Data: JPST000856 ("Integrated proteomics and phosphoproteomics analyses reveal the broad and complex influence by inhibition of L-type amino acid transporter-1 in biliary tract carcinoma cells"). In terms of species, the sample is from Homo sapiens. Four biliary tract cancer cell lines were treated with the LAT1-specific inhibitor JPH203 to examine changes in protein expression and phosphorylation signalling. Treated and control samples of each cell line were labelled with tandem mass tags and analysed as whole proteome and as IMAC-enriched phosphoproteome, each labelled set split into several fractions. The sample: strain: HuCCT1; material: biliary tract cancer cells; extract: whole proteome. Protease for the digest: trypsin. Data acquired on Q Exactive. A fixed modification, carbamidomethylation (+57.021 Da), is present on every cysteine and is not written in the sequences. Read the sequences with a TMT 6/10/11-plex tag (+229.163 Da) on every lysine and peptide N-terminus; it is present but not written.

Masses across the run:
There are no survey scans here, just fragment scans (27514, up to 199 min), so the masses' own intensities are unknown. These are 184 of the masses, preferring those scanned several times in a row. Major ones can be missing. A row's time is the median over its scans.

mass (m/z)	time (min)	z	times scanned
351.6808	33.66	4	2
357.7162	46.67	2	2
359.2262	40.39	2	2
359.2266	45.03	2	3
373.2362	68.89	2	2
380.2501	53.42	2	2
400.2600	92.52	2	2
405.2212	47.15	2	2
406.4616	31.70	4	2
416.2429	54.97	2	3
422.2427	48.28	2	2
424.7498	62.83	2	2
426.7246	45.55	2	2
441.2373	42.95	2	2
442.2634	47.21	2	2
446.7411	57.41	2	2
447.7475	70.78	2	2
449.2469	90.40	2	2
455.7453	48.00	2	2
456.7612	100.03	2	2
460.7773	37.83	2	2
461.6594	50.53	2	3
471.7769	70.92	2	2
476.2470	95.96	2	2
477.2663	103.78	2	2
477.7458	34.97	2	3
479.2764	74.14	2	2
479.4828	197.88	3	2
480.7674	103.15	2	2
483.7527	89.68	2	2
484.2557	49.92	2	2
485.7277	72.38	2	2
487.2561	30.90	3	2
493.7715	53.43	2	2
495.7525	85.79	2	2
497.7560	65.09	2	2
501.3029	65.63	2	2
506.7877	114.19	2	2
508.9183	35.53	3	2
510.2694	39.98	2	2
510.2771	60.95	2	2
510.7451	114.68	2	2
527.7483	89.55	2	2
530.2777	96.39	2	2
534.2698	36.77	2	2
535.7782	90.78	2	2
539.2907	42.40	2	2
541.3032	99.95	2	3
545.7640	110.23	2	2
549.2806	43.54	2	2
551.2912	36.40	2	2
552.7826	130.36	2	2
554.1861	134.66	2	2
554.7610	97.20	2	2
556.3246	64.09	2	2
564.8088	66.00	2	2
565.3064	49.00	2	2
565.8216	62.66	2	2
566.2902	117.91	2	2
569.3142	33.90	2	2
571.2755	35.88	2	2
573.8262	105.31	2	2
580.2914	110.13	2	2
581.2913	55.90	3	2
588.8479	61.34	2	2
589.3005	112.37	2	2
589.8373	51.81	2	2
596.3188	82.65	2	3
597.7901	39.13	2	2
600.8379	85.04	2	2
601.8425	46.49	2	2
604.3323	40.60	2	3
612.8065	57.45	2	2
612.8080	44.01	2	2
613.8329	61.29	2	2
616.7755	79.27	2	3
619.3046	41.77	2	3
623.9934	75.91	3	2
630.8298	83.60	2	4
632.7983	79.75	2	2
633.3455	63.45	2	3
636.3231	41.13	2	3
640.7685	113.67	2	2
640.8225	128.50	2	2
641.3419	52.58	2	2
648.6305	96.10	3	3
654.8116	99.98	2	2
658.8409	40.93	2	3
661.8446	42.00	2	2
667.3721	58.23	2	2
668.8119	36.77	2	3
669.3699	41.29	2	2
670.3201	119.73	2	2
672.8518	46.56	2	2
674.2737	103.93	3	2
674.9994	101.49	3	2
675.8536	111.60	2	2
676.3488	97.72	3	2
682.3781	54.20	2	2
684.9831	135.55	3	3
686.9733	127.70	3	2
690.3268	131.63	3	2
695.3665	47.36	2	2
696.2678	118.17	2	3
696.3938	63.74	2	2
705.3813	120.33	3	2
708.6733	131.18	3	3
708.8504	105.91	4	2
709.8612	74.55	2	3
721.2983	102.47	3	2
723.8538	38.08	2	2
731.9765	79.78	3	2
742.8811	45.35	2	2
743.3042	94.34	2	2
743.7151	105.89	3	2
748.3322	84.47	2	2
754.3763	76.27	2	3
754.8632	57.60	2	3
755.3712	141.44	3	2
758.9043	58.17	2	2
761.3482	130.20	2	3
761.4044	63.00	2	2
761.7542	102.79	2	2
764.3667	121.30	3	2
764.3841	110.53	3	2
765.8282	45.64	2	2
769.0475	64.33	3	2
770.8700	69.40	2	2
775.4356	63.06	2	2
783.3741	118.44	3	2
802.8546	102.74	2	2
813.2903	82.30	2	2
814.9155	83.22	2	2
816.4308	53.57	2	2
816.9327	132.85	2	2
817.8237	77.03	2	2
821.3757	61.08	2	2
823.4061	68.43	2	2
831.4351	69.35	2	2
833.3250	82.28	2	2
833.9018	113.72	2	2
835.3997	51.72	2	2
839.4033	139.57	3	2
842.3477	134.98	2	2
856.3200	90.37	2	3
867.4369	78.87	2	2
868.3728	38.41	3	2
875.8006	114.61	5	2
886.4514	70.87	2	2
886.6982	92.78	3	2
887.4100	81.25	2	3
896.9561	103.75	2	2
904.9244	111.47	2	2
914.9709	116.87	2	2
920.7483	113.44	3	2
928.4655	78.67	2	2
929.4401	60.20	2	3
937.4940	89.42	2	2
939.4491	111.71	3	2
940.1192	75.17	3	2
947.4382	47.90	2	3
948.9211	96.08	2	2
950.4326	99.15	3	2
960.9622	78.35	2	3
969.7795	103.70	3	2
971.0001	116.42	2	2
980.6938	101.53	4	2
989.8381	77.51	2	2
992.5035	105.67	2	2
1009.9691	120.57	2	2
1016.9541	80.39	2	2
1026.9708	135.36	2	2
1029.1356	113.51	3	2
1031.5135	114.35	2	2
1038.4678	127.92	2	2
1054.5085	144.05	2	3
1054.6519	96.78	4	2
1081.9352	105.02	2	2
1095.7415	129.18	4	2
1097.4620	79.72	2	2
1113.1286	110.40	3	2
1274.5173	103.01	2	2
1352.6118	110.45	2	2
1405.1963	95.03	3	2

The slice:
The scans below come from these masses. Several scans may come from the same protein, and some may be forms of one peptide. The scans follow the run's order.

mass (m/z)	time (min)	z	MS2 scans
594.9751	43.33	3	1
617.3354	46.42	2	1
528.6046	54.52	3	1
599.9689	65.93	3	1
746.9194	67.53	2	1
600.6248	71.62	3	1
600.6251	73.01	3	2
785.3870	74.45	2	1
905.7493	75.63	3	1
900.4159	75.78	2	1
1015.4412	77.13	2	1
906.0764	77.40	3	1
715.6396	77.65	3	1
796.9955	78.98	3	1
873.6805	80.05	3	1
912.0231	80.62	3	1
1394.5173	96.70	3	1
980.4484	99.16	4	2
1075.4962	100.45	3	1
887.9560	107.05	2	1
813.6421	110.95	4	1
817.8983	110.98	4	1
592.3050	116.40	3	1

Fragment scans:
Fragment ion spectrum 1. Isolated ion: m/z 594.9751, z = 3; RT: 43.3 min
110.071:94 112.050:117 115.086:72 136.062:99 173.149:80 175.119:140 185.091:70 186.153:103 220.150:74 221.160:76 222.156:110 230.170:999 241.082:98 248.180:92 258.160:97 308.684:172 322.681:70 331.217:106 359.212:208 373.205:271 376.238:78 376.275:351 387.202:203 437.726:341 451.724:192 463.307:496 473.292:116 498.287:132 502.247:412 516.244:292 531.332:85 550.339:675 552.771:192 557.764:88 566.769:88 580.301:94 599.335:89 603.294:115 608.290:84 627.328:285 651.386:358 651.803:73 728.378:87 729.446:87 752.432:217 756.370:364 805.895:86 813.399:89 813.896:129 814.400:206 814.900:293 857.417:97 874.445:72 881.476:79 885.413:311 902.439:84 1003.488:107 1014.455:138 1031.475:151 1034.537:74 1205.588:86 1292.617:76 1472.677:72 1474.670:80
Identified fragments: 376.28 = y1; 463.31 = y2; 550.34 = y3; 651.39 = y4; 752.43 = y5; 881.48 = y6; 359.21 = b1; 258.16 = b2(2+); 322.68 = b3(2+); 387.20 = b4(2+); 902.44 = b5; 451.72 = b5(2+); 1031.48 = b6; 516.24 = b6(2+); 566.77 = b7(2+); 498.29 = b2-NH3; 627.33 = b3-NH3; 756.37 = b4-NH3; 885.41 = b5-NH3; 1014.46 = b6-NH3; 557.76 = b7-H2O(2+); 608.29 = b8-H2O(2+); 651.80 = b9-H2O(2+); 331.22 = a1; 874.45 = a5; 1003.49 = a6; 230.17 = whole tag
Candidate sequences:
1. EREEQ[+0.9840]ETTSSK: 0.98

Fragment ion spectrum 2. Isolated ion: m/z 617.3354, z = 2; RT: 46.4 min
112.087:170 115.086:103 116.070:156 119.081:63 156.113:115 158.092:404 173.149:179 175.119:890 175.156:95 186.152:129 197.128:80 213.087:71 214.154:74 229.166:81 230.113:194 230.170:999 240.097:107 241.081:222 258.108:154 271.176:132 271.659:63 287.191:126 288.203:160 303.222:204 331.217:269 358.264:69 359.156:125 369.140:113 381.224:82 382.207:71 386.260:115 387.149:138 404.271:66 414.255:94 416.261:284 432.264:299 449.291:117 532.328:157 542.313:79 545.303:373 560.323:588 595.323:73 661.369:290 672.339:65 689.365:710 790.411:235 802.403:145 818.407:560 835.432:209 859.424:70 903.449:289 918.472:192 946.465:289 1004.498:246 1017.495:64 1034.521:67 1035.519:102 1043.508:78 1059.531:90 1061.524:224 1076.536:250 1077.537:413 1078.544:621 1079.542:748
Identified fragments: 175.12 = y1; 288.20 = y2; 416.26 = y3; 545.30 = y4; 802.40 = y6; 903.45 = y7; 331.22 = b1; 432.26 = b2; 560.32 = b3; 689.37 = b4; 818.41 = b5; 946.47 = b6; 158.09 = y1-NH3; 271.18 = y2-NH3; 414.26 = b2-H2O; 542.31 = b3-H2O; 672.34 = b4-NH3; 303.22 = a1; 404.27 = a2; 532.33 = a3; 661.37 = a4; 790.41 = a5; 918.47 = a6; 230.11 = TQ internal; 240.10 = QE-H2O internal; 258.11 = QE internal; 359.16 = TQE internal; 369.14 = QEE-H2O internal; 387.15 = QEE internal; 112.09 = immonium R-NH3; 230.17 = whole tag
Candidate sequences:
1. TTQEEQLR: 0.99

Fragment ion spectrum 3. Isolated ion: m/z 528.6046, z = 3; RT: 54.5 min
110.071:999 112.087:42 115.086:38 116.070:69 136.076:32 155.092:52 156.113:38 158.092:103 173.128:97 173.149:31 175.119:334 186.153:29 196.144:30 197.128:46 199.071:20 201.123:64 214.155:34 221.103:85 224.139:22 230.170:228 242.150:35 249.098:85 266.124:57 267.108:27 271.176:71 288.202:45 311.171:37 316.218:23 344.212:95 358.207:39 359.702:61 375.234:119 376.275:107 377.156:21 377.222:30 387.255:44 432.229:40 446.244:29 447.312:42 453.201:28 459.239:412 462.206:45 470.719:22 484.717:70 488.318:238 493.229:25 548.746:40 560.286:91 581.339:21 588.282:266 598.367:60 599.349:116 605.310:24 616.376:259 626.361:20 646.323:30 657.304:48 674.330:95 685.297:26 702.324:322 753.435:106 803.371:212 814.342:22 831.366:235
Identified fragments: 175.12 = y1; 288.20 = y2; 375.23 = y3; 488.32 = y4; 616.38 = y5; 753.44 = y6; 377.22 = y6(2+); 344.21 = b1; 459.24 = b2; 588.28 = b3; 702.32 = b4; 831.37 = b5; 484.72 = b6(2+); 548.75 = b7(2+); 158.09 = y1-NH3; 271.18 = y2-NH3; 358.21 = y3-NH3; 598.37 = y5-H2O; 599.35 = y5-NH3; 685.30 = b4-NH3; 814.34 = b5-NH3; 316.22 = a1; 560.29 = a3; 674.33 = a4; 803.37 = a5; 173.13 = LS-CO internal; 201.12 = LS internal; 214.16 = QL-CO internal; 242.15 = QL internal; 249.10 = EH-H2O internal; 266.12 = HQ internal; 267.11 = EH internal; 110.07 = immonium H; 112.09 = immonium R-NH3; 230.17 = whole tag
Candidate sequences:
1. NDENEHQLSLR: 0.99

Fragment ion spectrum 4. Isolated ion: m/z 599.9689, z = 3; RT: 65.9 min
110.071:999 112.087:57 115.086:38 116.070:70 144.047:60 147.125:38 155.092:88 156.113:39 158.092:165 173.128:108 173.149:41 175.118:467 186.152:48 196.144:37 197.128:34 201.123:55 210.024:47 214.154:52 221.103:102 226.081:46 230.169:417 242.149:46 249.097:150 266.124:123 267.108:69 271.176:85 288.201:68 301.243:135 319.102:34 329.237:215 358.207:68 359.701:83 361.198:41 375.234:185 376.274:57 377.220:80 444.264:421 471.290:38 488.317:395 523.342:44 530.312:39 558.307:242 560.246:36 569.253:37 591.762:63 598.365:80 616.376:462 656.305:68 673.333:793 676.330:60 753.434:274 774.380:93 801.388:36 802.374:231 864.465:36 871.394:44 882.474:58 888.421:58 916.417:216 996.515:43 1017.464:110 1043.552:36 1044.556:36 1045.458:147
Against scan 3, the neutral mass is about 214.09 Da heavier. Recurring here: that scan's y1, y2, y3, y4, y5, y6 and y6(2+). Shifted by that mass: scan 3's b1 to 558.31 (b3 here), b2 to 673.33 (b4 here), b3 to 802.37 (b5 here), b4 to 916.42 (b6 here), b5 to 1045.46 (b7 here).
Identified fragments: 175.12 = y1; 288.20 = y2; 375.23 = y3; 488.32 = y4; 616.38 = y5; 753.43 = y6; 377.22 = y6(2+); 882.47 = y7; 996.52 = y8; 329.24 = b1; 444.26 = b2; 558.31 = b3; 673.33 = b4; 802.37 = b5; 916.42 = b6; 1045.46 = b7; 591.76 = b8(2+); 158.09 = y1-NH3; 271.18 = y2-NH3; 358.21 = y3-NH3; 471.29 = y4-NH3; 598.37 = y5-H2O; 864.47 = y7-H2O; 656.31 = b4-NH3; 301.24 = a1; 530.31 = a3; 774.38 = a5; 888.42 = a6; 1017.46 = a7; 173.13 = LS-CO internal; 201.12 = LS internal; 214.15 = QL-CO internal; 242.15 = QL internal; 249.10 = EH-H2O internal; 266.12 = HQ internal; 267.11 = EH internal; 110.07 = immonium H; 112.09 = immonium R-NH3; 230.17 = whole tag
Candidate sequences:
1. VDNDENEHQLSLR: 0.99

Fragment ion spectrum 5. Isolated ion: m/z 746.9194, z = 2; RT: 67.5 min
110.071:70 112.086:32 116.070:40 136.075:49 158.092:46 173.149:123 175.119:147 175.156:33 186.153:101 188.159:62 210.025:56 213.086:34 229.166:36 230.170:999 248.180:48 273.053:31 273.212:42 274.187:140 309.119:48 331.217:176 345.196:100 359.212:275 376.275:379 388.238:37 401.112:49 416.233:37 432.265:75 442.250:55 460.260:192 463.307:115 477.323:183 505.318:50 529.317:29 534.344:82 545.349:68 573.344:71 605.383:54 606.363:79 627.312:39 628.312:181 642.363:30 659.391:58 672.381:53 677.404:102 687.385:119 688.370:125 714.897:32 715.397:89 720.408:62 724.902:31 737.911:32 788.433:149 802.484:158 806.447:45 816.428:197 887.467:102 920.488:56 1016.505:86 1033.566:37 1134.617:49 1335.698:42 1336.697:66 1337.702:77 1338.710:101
Identified fragments: 376.28 = y1; 477.32 = y2; 606.36 = y3; 677.40 = y4; 806.45 = y5; 920.49 = y6; 1033.57 = y7; 1134.62 = y8; 359.21 = b1; 460.26 = b2; 573.34 = b3; 687.39 = b4; 816.43 = b5; 887.47 = b6; 1016.51 = b7; 659.39 = y4-H2O; 788.43 = y5-H2O; 442.25 = b2-H2O; 331.22 = a1; 432.27 = a2; 545.35 = a3; 737.91 = p-H2O(2+); 230.17 = whole tag
Candidate sequences:
1. ETLNQ[+0.9840]AETK: 0.75
2. ETLN[+0.9840]QAETK: 0.25
The peaks do not settle the modification site.

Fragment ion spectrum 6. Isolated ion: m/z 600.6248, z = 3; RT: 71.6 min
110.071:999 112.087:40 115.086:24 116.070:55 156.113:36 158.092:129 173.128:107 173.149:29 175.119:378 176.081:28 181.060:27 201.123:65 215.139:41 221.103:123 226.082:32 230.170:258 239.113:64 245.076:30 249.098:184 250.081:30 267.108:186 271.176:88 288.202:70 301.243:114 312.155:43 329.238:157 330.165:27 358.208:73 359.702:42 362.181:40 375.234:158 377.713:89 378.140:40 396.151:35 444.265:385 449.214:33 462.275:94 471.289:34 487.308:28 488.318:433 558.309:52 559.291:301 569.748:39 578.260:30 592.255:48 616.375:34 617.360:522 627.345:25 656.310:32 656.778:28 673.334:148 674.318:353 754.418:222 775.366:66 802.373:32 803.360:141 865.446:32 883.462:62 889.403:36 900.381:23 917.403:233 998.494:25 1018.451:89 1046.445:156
Relative to scan 4, this peptide measures about 1.97 Da heavier. Shared peaks include that scan's b2, b3, b4, b5, y1, y2, y3 and y4. Shifted by that mass: that scan's y8 to 998.49.
Identified fragments: 175.12 = y1; 288.20 = y2; 375.23 = y3; 488.32 = y4; 617.36 = y5; 754.42 = y6; 377.71 = y6(2+); 883.46 = y7; 998.49 = y8; 329.24 = b1; 444.27 = b2; 558.31 = b3; 673.33 = b4; 802.37 = b5; 917.40 = b6; 1046.45 = b7; 592.26 = b8(2+); 656.78 = b9(2+); 158.09 = y1-NH3; 271.18 = y2-NH3; 358.21 = y3-NH3; 471.29 = y4-NH3; 865.45 = y7-H2O; 656.31 = b4-NH3; 900.38 = b6-NH3; 301.24 = a1; 889.40 = a6; 1018.45 = a7; 173.13 = LS-CO internal; 201.12 = LS internal; 239.11 = EH-CO internal; 245.08 = DE internal; 249.10 = EH-H2O internal; 267.11 = EH internal; 312.16 = Q[+0.9840]LS-H2O internal; 330.17 = Q[+0.9840]LS internal; 378.14 = EHQ[+0.9840]-H2O internal; 396.15 = EHQ[+0.9840] internal; 110.07 = immonium H; 112.09 = immonium R-NH3; 230.17 = whole tag
Candidate sequences:
1. VDNDEN[+0.9840]EHQ[+0.9840]LSLR: 0.70
2. VDN[+0.9840]DENEHQ[+0.9840]LSLR: 0.25
The peaks do not settle the modification site.

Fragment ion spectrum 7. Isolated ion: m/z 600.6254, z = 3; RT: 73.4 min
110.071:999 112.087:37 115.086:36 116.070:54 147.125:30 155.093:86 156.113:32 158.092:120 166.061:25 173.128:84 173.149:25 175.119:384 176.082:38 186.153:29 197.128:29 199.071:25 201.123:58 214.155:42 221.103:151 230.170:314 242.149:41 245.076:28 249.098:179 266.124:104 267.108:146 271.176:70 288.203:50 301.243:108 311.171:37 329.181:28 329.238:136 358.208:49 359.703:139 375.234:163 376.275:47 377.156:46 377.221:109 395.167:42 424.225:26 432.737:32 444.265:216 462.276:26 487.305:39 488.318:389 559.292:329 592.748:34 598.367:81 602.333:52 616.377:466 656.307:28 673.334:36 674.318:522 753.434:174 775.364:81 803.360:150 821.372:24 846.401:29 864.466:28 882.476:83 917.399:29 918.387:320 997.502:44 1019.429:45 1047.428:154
Against scan 4, the neutral mass is about 1.97 Da heavier. The peaks in common include scan 4's y1, y2, y3, y4, y5, y6, y6(2+) and y7. Shifted by that mass, divided by the ion's charge: that scan's b6 to 918.39, b7 to 1047.43, b8(2+) to 592.75.
Identified fragments: 175.12 = y1; 288.20 = y2; 375.23 = y3; 488.32 = y4; 616.38 = y5; 753.43 = y6; 377.22 = y6(2+); 882.48 = y7; 997.50 = y8; 329.24 = b1; 444.27 = b2; 559.29 = b3; 674.32 = b4; 803.36 = b5; 918.39 = b6; 1047.43 = b7; 592.75 = b8(2+); 158.09 = y1-NH3; 271.18 = y2-NH3; 358.21 = y3-NH3; 598.37 = y5-H2O; 864.47 = y7-H2O; 432.74 = y7-H2O(2+); 656.31 = b4-H2O; 301.24 = a1; 775.36 = a5; 1019.43 = a7; 173.13 = LS-CO internal; 201.12 = LS internal; 214.16 = QL-CO internal; 242.15 = QL internal; 245.08 = DE internal; 249.10 = EH-H2O internal; 266.12 = HQ internal; 267.11 = EH internal; 311.17 = QLS-H2O internal; 329.18 = QLS internal; 377.16 = EHQ-H2O internal; 395.17 = EHQ internal; 110.07 = immonium H; 112.09 = immonium R-NH3; 230.17 = whole tag
Candidate sequences:
1. VDN[+0.9840]DEN[+0.9840]EHQLSLR: 0.99

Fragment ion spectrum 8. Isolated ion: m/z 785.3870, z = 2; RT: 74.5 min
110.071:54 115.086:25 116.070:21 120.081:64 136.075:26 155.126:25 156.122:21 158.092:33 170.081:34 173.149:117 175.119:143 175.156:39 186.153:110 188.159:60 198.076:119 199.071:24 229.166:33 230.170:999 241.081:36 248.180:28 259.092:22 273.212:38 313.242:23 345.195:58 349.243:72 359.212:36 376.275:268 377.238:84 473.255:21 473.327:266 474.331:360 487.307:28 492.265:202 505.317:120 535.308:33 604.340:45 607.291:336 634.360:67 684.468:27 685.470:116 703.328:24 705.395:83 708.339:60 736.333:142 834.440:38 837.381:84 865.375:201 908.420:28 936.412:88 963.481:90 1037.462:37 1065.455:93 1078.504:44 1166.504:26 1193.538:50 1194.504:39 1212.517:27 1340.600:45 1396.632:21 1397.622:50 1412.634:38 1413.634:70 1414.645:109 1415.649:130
Identified fragments: 376.28 = y1; 505.32 = y2; 634.36 = y3; 705.40 = y4; 834.44 = y5; 963.48 = y6; 1078.50 = y7; 1193.54 = y8; 377.24 = b1; 492.27 = b2; 607.29 = b3; 736.33 = b4; 865.38 = b5; 936.41 = b6; 1065.46 = b7; 1194.50 = b8; 487.31 = y2-H2O; 349.24 = a1; 708.34 = a4; 837.38 = a5; 908.42 = a6; 1037.46 = a7; 1166.50 = a8; 120.08 = immonium F; 230.17 = whole tag
Candidate sequences:
1. FDDEEAEEK: 0.99

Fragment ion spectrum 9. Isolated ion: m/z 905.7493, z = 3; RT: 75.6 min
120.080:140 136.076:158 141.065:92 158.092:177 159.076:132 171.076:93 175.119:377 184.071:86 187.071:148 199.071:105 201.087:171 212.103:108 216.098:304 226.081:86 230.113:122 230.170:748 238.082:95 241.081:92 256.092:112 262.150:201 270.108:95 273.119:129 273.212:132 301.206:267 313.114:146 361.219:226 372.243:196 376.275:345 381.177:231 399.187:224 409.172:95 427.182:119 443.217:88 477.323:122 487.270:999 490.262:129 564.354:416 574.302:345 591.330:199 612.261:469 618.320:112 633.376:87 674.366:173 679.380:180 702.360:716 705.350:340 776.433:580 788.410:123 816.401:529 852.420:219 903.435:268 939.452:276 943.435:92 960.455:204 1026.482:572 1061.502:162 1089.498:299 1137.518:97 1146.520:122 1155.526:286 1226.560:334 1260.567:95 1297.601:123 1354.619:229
Identified fragments: 175.12 = y1; 262.15 = y2; 361.22 = y3; 490.26 = y4; 618.32 = y5; 705.35 = y6; 852.42 = y7; 939.45 = y8; 1026.48 = y9; 1155.53 = y10; 1226.56 = y11; 1297.60 = y12; 1354.62 = y13; 301.21 = b1; 372.24 = b2; 487.27 = b3; 574.30 = b4; 702.36 = b5; 816.40 = b6; 903.44 = b7; 960.46 = b8; 1089.50 = b9; 1146.52 = b10; 1260.57 = b11; 158.09 = y1-NH3; 1137.52 = y10-H2O; 943.44 = b8-NH3; 273.21 = a1; 674.37 = a5; 788.41 = a6; 1061.50 = a9; 141.07 = TG-H2O internal; 159.08 = TG internal; 187.07 = AD internal; 201.09 = AE internal; 212.10 = TGA-H2O internal; 216.10 = SQ internal; 230.11 = TGA internal; 273.12 = GNT internal; 409.17 = SSFS internal; 120.08 = immonium F; 230.17 = whole tag
Candidate sequences:
1. AADSQNSGEGNTGAAESSFSQEVSR: 0.99

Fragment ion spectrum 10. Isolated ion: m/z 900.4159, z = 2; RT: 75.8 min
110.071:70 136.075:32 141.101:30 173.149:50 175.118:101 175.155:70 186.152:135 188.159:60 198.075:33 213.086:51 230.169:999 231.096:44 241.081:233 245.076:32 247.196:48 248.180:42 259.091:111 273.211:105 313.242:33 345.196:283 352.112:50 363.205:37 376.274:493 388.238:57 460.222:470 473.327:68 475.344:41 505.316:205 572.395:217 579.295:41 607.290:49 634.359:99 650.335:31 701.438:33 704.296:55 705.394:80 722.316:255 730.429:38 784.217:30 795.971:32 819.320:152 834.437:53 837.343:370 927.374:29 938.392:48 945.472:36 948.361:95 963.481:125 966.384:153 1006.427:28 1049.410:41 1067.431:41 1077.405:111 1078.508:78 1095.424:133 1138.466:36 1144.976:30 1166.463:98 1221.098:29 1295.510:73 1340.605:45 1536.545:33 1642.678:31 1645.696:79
Compared with scan 8, the neutral mass is about 230.06 Da heavier. The peaks in common include scan 8's y1, y2, y3, y4, y5, y6 and y7. Moved by the same mass: scan 8's b1 to 607.29 (b3 here), b2 to 722.32 (b4 here), b3 to 837.34 (b5 here), b4 to 966.38 (b6 here), b5 to 1095.42 (b7 here).
Identified fragments: 376.27 = y1; 505.32 = y2; 634.36 = y3; 705.39 = y4; 834.44 = y5; 963.48 = y6; 1078.51 = y7; 1340.61 = y9; 345.20 = b1; 460.22 = b2; 607.29 = b3; 722.32 = b4; 837.34 = b5; 966.38 = b6; 1095.42 = b7; 1166.46 = b8; 1295.51 = b9; 945.47 = y6-H2O; 579.30 = a3; 938.39 = a6; 1067.43 = a7; 1138.47 = a8; 231.10 = EE-CO internal; 241.08 = EE-H2O internal; 245.08 = DE internal; 259.09 = EE internal; 230.17 = whole tag
Candidate sequences:
1. DDFDDEEAEEK: 0.99

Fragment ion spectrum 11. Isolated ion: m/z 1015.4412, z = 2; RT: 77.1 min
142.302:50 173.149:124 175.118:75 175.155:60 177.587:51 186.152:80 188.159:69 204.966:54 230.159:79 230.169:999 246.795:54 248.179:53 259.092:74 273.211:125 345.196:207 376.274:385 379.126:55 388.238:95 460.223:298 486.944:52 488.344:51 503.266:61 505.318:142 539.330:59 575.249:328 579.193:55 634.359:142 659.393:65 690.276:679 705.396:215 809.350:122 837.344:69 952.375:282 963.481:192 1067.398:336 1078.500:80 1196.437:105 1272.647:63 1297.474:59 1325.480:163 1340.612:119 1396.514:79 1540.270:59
Against scan 10, this peptide measures about 230.05 Da heavier. Recurring here: that scan's b2, y1, y2, y3, y4, y6, y7 and y9. Moved by the same mass: that scan's b3 to 837.34 (b5 here), b4 to 952.38 (b6 here), b5 to 1067.40 (b7 here), b6 to 1196.44 (b8 here), b7 to 1325.48 (b9 here).
Identified fragments: 376.27 = y1; 505.32 = y2; 634.36 = y3; 705.40 = y4; 963.48 = y6; 1078.50 = y7; 1340.61 = y9; 345.20 = b1; 460.22 = b2; 575.25 = b3; 690.28 = b4; 837.34 = b5; 952.38 = b6; 1067.40 = b7; 1196.44 = b8; 1325.48 = b9; 1396.51 = b10; 809.35 = a5; 259.09 = EE internal; 230.17 = whole tag
Candidate sequences:
1. DDDDFDDEEAEEK: 0.99

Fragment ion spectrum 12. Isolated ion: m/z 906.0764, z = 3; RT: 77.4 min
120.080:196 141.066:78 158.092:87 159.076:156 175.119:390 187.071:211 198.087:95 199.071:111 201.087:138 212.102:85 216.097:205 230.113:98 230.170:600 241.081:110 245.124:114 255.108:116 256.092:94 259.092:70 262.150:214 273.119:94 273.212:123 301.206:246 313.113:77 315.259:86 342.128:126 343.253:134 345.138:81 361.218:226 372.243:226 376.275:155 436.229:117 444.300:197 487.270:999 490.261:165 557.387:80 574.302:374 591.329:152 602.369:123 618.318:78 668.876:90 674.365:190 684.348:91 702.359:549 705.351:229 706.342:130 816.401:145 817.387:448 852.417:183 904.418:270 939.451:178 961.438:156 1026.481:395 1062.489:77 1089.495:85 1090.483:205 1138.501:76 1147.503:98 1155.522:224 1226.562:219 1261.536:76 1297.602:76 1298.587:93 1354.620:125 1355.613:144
Compared with scan 9, this peptide measures about 0.98 Da heavier. Shared peaks include scan 9's y6, y7, y8, y9, y10, y11, y12 and y13. Shifted by that mass: scan 9's b6 to 817.39, b7 to 904.42, b8 to 961.44, b9 to 1090.48, b10 to 1147.50.
Identified fragments: 175.12 = y1; 262.15 = y2; 361.22 = y3; 490.26 = y4; 618.32 = y5; 705.35 = y6; 852.42 = y7; 939.45 = y8; 1026.48 = y9; 1155.52 = y10; 1226.56 = y11; 1297.60 = y12; 1354.62 = y13; 301.21 = b1; 372.24 = b2; 487.27 = b3; 574.30 = b4; 702.36 = b5; 817.39 = b6; 904.42 = b7; 961.44 = b8; 1090.48 = b9; 1147.50 = b10; 1261.54 = b11; 158.09 = y1-NH3; 245.12 = y2-NH3; 1138.50 = y10-NH3; 684.35 = b5-H2O; 273.21 = a1; 674.37 = a5; 1062.49 = a9; 141.07 = TG-H2O internal; 159.08 = TG internal; 187.07 = AD internal; 198.09 = SQ-H2O internal; 201.09 = AE internal; 212.10 = TGA-H2O internal; 216.10 = SQ internal; 230.11 = TGA internal; 255.11 = GNT-H2O internal; 273.12 = GNT internal; 345.14 = SQE internal; 120.08 = immonium F; 230.17 = whole tag; 1355.61 = y13 iso1
Candidate sequences:
1. AADSQN[+0.9840]SGEGNTGAAESSFSQEVSR: 0.98

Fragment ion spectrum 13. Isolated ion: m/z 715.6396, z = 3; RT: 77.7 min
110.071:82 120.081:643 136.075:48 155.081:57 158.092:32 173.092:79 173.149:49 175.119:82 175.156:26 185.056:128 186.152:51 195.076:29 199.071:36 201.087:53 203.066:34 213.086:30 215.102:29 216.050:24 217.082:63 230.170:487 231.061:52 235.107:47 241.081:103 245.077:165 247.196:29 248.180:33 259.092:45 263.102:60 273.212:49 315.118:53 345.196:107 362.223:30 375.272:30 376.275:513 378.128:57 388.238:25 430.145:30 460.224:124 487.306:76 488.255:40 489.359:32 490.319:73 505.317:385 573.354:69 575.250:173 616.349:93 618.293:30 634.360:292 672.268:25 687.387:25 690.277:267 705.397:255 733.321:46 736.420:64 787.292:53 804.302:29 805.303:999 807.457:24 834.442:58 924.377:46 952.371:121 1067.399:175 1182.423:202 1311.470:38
Compared with scan 11, this peptide measures about 115.03 Da heavier. The peaks in common include scan 11's b1, b2, b3, b4, y1, y2, y3 and y4. Moved by the same mass: scan 11's b5 to 952.37 (b6 here), b6 to 1067.40 (b7 here), b7 to 1182.42 (b8 here), b8 to 1311.47 (b9 here).
Identified fragments: 376.28 = y1; 505.32 = y2; 634.36 = y3; 705.40 = y4; 834.44 = y5; 345.20 = b1; 460.22 = b2; 575.25 = b3; 690.28 = b4; 805.30 = b5; 952.37 = b6; 1067.40 = b7; 1182.42 = b8; 1311.47 = b9; 487.31 = y2-H2O; 616.35 = y3-H2O; 687.39 = y4-H2O; 672.27 = b4-H2O; 787.29 = b5-H2O; 924.38 = a6; 173.09 = EA-CO internal; 201.09 = EA internal; 203.07 = DD-CO internal; 217.08 = DE-CO internal; 231.06 = DD internal; 235.11 = DF-CO internal; 241.08 = EE-H2O internal; 245.08 = DE internal; 259.09 = EE internal; 263.10 = DF internal; 378.13 = DDF internal; 120.08 = immonium F; 230.17 = whole tag
Candidate sequences:
1. DDDDDFDDEEAEEK: 0.99

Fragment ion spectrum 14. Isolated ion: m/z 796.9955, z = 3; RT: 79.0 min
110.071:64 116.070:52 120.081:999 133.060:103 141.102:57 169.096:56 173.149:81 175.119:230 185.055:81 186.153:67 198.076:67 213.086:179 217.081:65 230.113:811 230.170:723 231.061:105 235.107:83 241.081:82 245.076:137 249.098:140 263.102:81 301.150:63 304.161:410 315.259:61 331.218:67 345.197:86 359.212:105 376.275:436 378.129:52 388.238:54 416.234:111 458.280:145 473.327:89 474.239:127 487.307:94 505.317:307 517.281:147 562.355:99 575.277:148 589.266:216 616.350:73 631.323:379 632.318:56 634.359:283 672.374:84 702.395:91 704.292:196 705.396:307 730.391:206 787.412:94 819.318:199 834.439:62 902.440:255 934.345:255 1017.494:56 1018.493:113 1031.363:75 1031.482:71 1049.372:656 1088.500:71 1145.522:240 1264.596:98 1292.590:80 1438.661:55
Against scan 13, this peptide measures about 244.07 Da heavier. Shared peaks include that scan's y1, y2, y3, y4 and y5. Shifted by that mass: that scan's b1 to 589.27 (b3 here), b2 to 704.29 (b4 here), b3 to 819.32 (b5 here), b4 to 934.35 (b6 here), b5 to 1049.37 (b7 here).
Identified fragments: 376.28 = y1; 505.32 = y2; 634.36 = y3; 705.40 = y4; 834.44 = y5; 359.21 = b1; 474.24 = b2; 589.27 = b3; 704.29 = b4; 819.32 = b5; 934.35 = b6; 1049.37 = b7; 487.31 = y2-H2O; 616.35 = y3-H2O; 1031.36 = b7-H2O; 331.22 = a1; 217.08 = DE-CO internal; 231.06 = DD internal; 235.11 = DF-CO internal; 245.08 = DE internal; 263.10 = DF internal; 378.13 = DDF internal; 120.08 = immonium F; 230.17 = whole tag
Candidate sequences:
1. EDDDDDDFDDEEAEEK: 0.99

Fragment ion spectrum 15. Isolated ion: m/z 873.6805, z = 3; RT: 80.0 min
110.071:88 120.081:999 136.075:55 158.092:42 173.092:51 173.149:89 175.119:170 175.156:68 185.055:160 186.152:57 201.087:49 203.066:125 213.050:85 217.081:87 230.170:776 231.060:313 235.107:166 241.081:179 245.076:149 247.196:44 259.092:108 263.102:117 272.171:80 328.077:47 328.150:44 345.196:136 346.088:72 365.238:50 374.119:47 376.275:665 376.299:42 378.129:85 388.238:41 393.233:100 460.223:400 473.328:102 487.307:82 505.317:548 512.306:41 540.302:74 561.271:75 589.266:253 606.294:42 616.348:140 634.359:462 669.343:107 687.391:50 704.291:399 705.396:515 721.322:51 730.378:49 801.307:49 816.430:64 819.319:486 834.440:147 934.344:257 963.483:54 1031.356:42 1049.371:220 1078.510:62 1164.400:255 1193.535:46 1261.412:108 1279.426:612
Against scan 14, the neutral mass is about 230.06 Da heavier. Shared peaks include scan 14's y1, y2, y3, y4 and y5. Shifted by that mass: that scan's b1 to 589.27 (b3 here), b2 to 704.29 (b4 here), b3 to 819.32 (b5 here), b4 to 934.34 (b6 here), b5 to 1049.37 (b7 here).
Identified fragments: 376.28 = y1; 505.32 = y2; 634.36 = y3; 705.40 = y4; 834.44 = y5; 963.48 = y6; 1078.51 = y7; 1193.54 = y8; 345.20 = b1; 460.22 = b2; 589.27 = b3; 704.29 = b4; 819.32 = b5; 934.34 = b6; 1049.37 = b7; 1164.40 = b8; 1279.43 = b9; 487.31 = y2-H2O; 616.35 = y3-H2O; 687.39 = y4-H2O; 816.43 = y5-H2O; 801.31 = b5-H2O; 1031.36 = b7-H2O; 1261.41 = b9-H2O; 561.27 = a3; 173.09 = EA-CO internal; 201.09 = EA internal; 203.07 = DD-CO internal; 217.08 = DE-CO internal; 231.06 = DD internal; 235.11 = DF-CO internal; 241.08 = EE-H2O internal; 245.08 = DE internal; 259.09 = EE internal; 263.10 = DF internal; 346.09 = DDD internal; 374.12 = DEE internal; 378.13 = DDF internal; 120.08 = immonium F; 230.17 = whole tag
Candidate sequences:
1. DDEDDDDDDFDDEEAEEK: 0.99

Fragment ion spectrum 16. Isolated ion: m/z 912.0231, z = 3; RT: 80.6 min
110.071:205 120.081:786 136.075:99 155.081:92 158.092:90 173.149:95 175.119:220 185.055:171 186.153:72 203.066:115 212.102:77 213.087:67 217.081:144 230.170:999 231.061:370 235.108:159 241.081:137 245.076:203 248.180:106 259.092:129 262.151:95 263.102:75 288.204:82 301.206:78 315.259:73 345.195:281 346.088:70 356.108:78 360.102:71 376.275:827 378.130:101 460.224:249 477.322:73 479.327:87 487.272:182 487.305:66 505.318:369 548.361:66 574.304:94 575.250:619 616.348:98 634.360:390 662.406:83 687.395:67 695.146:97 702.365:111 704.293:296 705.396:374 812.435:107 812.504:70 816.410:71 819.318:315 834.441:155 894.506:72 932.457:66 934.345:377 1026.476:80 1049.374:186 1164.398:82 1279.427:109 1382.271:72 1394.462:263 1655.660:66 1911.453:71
Compared with scan 15, the neutral mass is about 115.03 Da heavier. Recurring here: that scan's b1, b2, y1, y2, y3, y4 and y5. Shifted by that mass: that scan's b3 to 704.29 (b4 here), b4 to 819.32 (b5 here), b5 to 934.35 (b6 here), b6 to 1049.37 (b7 here), b7 to 1164.40 (b8 here).
Identified fragments: 376.28 = y1; 505.32 = y2; 634.36 = y3; 705.40 = y4; 834.44 = y5; 345.20 = b1; 460.22 = b2; 575.25 = b3; 704.29 = b4; 819.32 = b5; 934.35 = b6; 1049.37 = b7; 1164.40 = b8; 1279.43 = b9; 1394.46 = b10; 487.31 = y2-H2O; 616.35 = y3-H2O; 203.07 = DD-CO internal; 217.08 = DE-CO internal; 231.06 = DD internal; 235.11 = DF-CO internal; 241.08 = EE-H2O internal; 245.08 = DE internal; 259.09 = EE internal; 263.10 = DF internal; 346.09 = DDD internal; 360.10 = DDE internal; 378.13 = DDF internal; 120.08 = immonium F; 230.17 = whole tag
Candidate sequences:
1. DDDEDDDDDDFDDEEAEEK: 0.99

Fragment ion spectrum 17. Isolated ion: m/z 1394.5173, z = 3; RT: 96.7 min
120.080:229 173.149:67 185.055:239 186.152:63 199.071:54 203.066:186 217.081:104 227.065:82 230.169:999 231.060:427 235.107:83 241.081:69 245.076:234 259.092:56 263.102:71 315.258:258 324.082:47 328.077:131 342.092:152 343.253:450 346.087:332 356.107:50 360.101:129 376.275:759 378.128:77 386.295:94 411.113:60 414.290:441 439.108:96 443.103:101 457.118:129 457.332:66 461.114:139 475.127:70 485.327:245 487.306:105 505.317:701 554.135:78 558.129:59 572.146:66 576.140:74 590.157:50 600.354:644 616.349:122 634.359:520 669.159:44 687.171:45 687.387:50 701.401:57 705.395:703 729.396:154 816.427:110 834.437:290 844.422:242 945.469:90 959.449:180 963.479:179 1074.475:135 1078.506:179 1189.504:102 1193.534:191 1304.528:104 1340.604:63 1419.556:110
Compared with scan 16, the neutral mass is about 1447.48 Da heavier. The peaks in common include scan 16's y1, y2, y3, y4 and y5.
Identified fragments: 376.28 = y1; 505.32 = y2; 634.36 = y3; 705.40 = y4; 834.44 = y5; 963.48 = y6; 1078.51 = y7; 1193.53 = y8; 1340.60 = y9; 343.25 = b1; 414.29 = b2; 485.33 = b3; 600.35 = b4; 729.40 = b5; 844.42 = b6; 959.45 = b7; 1074.48 = b8; 1189.50 = b9; 1304.53 = b10; 1419.56 = b11; 487.31 = y2-H2O; 616.35 = y3-H2O; 687.39 = y4-H2O; 816.43 = y5-H2O; 945.47 = y6-H2O; 315.26 = a1; 386.30 = a2; 457.33 = a3; 701.40 = a5; 203.07 = DD-CO internal; 217.08 = DE-CO internal; 227.07 = DE-H2O internal; 231.06 = DD internal; 235.11 = DF-CO internal; 241.08 = EE-H2O internal; 245.08 = DE internal; 259.09 = EE internal; 263.10 = DF internal; 342.09 = DED-H2O internal; 346.09 = DDD internal; 360.10 = DED internal; 378.13 = DDF internal; 461.11 = DDDD internal; 475.13 = DEDD internal; 120.08 = immonium F; 230.17 = whole tag
Candidate sequences:
1. LAADEDDDDDDEEDDDEDDDDDDFDDEEAEEK: 0.99

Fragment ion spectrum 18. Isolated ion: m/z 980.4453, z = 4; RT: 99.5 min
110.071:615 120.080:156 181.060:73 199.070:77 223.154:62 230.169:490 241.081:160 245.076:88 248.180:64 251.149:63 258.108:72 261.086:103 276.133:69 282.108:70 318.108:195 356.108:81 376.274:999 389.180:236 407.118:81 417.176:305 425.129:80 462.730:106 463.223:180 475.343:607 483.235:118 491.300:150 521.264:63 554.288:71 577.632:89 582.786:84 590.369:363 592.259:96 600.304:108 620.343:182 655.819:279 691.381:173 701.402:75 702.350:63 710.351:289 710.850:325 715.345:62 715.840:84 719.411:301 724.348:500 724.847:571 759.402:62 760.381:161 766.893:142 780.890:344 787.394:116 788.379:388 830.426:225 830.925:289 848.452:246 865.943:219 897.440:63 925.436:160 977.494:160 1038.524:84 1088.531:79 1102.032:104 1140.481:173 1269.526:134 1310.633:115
Identified fragments: 376.27 = y1; 475.34 = y2; 590.37 = y3; 719.41 = y4; 848.45 = y5; 977.49 = y6; 787.39 = b6; 462.73 = b7(2+); 701.40 = y4-H2O; 1088.53 = y7-H2O; 759.40 = a6; 110.07 = immonium H; 230.17 = whole tag
Candidate sequences:
1. CGSGPVHIS[+79.9663]GQHLVAVEEDAESEDEEEEDVK: 0.70
2. CGSGPVHISGQHLVAVEEDAES[+79.9663]EDEEEEDVK: 0.20
The peaks do not settle the modification site.

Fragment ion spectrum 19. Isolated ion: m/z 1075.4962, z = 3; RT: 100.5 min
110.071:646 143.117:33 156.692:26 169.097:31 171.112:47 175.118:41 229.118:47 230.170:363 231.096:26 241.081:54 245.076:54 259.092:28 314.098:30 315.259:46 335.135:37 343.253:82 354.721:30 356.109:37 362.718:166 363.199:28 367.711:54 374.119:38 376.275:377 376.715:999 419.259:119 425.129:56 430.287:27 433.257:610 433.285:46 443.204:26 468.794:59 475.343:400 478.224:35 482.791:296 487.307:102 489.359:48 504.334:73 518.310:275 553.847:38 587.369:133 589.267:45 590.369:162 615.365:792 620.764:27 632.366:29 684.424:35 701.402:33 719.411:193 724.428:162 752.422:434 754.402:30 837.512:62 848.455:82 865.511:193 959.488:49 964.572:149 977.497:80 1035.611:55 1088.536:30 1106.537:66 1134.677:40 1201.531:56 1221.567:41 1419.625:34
Identified fragments: 376.28 = y1; 475.34 = y2; 590.37 = y3; 719.41 = y4; 848.46 = y5; 977.50 = y6; 1106.54 = y7; 1221.57 = y8; 343.25 = b1; 430.29 = b2; 487.31 = b3; 615.37 = b4; 752.42 = b5; 376.72 = b5(2+); 865.51 = b6; 433.26 = b6(2+); 964.57 = b7; 482.79 = b7(2+); 1035.61 = b8; 518.31 = b8(2+); 1134.68 = b9; 632.37 = b10(2+); 754.40 = b12(2+); 701.40 = y4-H2O; 959.49 = y6-H2O; 1088.54 = y7-H2O; 1419.63 = y10-H3PO4; 367.71 = b5-H2O(2+); 315.26 = a1; 587.37 = a4; 724.43 = a5; 837.51 = a6; 143.12 = VA-CO internal; 171.11 = VA internal; 229.12 = VE internal; 231.10 = EE-CO internal; 241.08 = EE-H2O internal; 245.08 = ED internal; 259.09 = EE internal; 356.11 = EED-H2O internal; 374.12 = EED internal; 110.07 = immonium H; 230.17 = whole tag
Candidate sequences:
1. ISGQHLVAVEEDAES[+79.9663]EDEEEEDVK: 0.99

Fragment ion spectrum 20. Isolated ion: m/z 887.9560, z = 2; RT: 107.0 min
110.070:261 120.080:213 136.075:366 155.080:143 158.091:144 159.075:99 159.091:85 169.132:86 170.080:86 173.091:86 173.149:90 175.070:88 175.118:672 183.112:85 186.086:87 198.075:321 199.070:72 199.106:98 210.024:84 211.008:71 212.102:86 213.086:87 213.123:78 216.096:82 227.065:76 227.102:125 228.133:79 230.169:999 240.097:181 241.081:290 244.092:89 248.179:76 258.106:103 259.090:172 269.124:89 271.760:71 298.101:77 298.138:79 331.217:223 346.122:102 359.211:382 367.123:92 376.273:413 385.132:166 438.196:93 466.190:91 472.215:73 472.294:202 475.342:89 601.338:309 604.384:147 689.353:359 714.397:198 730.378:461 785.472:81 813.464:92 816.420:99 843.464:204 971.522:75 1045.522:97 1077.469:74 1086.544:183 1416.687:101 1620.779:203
Identified fragments: 175.12 = y1; 689.35 = y6; 1045.52 = y9; 1416.69 = y12; 359.21 = b1; 472.29 = b2; 601.34 = b3; 730.38 = b4; 843.46 = b5; 971.52 = b6; 1086.54 = b7; 158.09 = y1-NH3; 472.22 = y4-NH3; 331.22 = a1; 230.17 = whole tag
Candidate sequences:
1. ELQ[+0.9840]ELQDSLNAER: 0.99

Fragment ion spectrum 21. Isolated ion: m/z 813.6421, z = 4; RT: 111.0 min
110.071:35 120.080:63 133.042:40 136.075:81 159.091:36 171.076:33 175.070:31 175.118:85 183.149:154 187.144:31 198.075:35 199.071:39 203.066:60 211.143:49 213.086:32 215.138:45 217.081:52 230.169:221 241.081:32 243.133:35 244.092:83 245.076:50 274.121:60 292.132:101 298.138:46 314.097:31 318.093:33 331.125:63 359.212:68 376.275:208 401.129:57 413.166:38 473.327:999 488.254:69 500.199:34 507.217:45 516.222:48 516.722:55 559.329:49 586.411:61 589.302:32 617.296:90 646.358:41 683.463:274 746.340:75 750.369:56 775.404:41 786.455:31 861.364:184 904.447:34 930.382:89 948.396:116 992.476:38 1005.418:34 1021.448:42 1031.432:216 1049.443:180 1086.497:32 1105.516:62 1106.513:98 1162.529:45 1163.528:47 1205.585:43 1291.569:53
Identified fragments: 376.28 = y1; 473.33 = y2; 586.41 = y3; 683.46 = y4; 359.21 = b1; 488.25 = b2; 617.30 = b3; 746.34 = b4; 861.36 = b5; 948.40 = b6; 1049.44 = b7; 1162.53 = b8; 1291.57 = b9; 930.38 = b6-H2O; 1031.43 = b7-H2O; 589.30 = a3; 1021.45 = a7; 175.07 = DS-CO internal; 183.15 = PL-CO internal; 187.14 = TI-CO internal; 199.07 = DT-H2O internal; 203.07 = DS internal; 211.14 = PL internal; 215.14 = TI internal; 217.08 = DT internal; 243.13 = IE internal; 244.09 = DQ internal; 245.08 = ED internal; 318.09 = SDD internal; 331.13 = SDQ internal; 230.17 = whole tag; 1163.53 = b8 iso1
Candidate sequences:
1. EEEEDSTIEASDQVSDDTVEMPLPK: 0.99

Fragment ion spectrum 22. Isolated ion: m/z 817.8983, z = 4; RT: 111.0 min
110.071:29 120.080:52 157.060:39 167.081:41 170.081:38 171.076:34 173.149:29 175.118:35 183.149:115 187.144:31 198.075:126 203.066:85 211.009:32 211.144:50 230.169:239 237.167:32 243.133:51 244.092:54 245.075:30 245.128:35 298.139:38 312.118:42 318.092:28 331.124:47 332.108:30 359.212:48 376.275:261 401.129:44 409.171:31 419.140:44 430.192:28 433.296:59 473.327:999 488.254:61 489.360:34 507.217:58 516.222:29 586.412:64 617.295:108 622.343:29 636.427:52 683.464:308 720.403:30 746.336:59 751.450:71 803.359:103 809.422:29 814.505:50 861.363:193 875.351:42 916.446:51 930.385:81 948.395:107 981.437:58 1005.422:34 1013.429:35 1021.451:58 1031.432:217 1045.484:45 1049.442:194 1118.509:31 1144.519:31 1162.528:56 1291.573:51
Identified fragments: 376.28 = y1; 473.33 = y2; 237.17 = y2(2+); 586.41 = y3; 683.46 = y4; 359.21 = b1; 488.25 = b2; 617.30 = b3; 746.34 = b4; 861.36 = b5; 948.40 = b6; 1049.44 = b7; 1162.53 = b8; 1291.57 = b9; 930.39 = b6-H2O; 1031.43 = b7-H2O; 1144.52 = b8-H2O; 1021.45 = a7; 183.15 = PL-CO internal; 203.07 = DS internal; 211.14 = PL internal; 243.13 = IE internal; 244.09 = DQ internal; 245.08 = ED internal; 318.09 = SDD internal; 331.12 = SDQ internal; 332.11 = EDS internal; 419.14 = SDDT internal; 430.19 = SDQV internal; 230.17 = whole tag
Candidate sequences:
1. EEEEDSTIEASDQVSDDTVEM[+15.9949]PLPK at M+1: 0.90

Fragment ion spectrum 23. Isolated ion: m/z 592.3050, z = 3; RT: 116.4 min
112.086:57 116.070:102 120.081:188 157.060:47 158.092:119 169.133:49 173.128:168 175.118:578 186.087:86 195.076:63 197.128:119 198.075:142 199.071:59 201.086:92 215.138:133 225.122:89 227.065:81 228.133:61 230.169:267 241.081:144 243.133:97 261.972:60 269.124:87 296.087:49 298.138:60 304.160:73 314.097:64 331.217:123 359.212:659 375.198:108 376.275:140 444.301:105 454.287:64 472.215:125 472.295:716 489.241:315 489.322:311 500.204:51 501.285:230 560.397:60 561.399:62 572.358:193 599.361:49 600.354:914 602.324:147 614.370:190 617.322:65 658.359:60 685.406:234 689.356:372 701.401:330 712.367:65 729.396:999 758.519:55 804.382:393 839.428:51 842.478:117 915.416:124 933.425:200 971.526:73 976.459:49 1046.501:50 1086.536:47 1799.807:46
Same neutral mass as scan 20, at another charge, but 9 min later. A modification may sit on another residue here, which would move the fragments between the two sites. The peaks in common include scan 20's b1, b2, b6, y1 and y6.
Identified fragments: 175.12 = y1; 304.16 = y2; 375.20 = y3; 489.24 = y4; 602.32 = y5; 689.36 = y6; 804.38 = y7; 933.43 = y8; 1046.50 = y9; 359.21 = b1; 472.30 = b2; 600.35 = b3; 729.40 = b4; 842.48 = b5; 971.53 = b6; 158.09 = y1-NH3; 472.22 = y4-NH3; 915.42 = y8-H2O; 454.29 = b2-H2O; 712.37 = b4-NH3; 331.22 = a1; 444.30 = a2; 572.36 = a3; 701.40 = a4; 186.09 = NA internal; 201.09 = AE internal; 215.14 = EL-CO internal; 225.12 = EL-H2O internal; 228.13 = LN internal; 243.13 = EL internal; 112.09 = immonium R-NH3; 230.17 = whole tag
Candidate sequences:
1. ELQELQ[+0.9840]DSLNAER: 0.99

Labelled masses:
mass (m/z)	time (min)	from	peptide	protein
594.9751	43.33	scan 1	EREEQ[+0.9840]ETTSSK	TPR
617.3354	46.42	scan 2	TTQEEQLR	TPR
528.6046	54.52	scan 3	NDENEHQLSLR	NPM1
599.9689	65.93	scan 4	VDNDENEHQLSLR	NPM1
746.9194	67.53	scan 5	ETLNQ[+0.9840]AETK (site uncertain)	TPR
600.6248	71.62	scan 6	VDNDEN[+0.9840]EHQ[+0.9840]LSLR (site uncertain)	NPM1
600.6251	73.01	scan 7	VDN[+0.9840]DEN[+0.9840]EHQLSLR	NPM1
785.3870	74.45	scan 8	FDDEEAEEK	NPM1
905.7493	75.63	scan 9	AADSQNSGEGNTGAAESSFSQEVSR	TPR
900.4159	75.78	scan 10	DDFDDEEAEEK	NPM1
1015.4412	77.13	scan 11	DDDDFDDEEAEEK	NPM1
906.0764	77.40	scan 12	AADSQN[+0.9840]SGEGNTGAAESSFSQEVSR	TPR
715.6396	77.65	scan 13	DDDDDFDDEEAEEK	NPM1
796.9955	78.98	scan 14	EDDDDDDFDDEEAEEK	NPM1
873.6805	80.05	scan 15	DDEDDDDDDFDDEEAEEK	NPM1
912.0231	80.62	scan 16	DDDEDDDDDDFDDEEAEEK	NPM1
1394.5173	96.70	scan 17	LAADEDDDDDDEEDDDEDDDDDDFDDEEAEEK	NPM1
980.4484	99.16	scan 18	CGSGPVHIS[+79.9663]GQHLVAVEEDAESEDEEEEDVK (site uncertain)	NPM1
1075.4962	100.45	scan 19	ISGQHLVAVEEDAES[+79.9663]EDEEEEDVK	NPM1
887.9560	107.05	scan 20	ELQ[+0.9840]ELQDSLNAER	TPR
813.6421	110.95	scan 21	EEEEDSTIEASDQVSDDTVEMPLPK	TPR
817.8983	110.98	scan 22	EEEEDSTIEASDQVSDDTVEM[+15.9949]PLPK at M+1	TPR
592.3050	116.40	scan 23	ELQELQ[+0.9840]DSLNAER	TPR

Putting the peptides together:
- Scans 1, 2, 5, 9, 12, 20, 21, 22 and 23: 6 peptides of Nucleoprotein TPR (TPR, P12270). These scans cover residues 565-575, 1234-1246, 1481-1489, 1536-1543, 1833-1857 and 2031-2055 of its 2363 residues.
- Scans 3, 4, 6, 7, 8, 10, 11, 13, 14, 15, 16, 17, 18 and 19: 12 peptides of Nucleophosmin (NPM1, P06748). These scans cover residues 33-45, 104-134 and 158-189 of its 294 residues.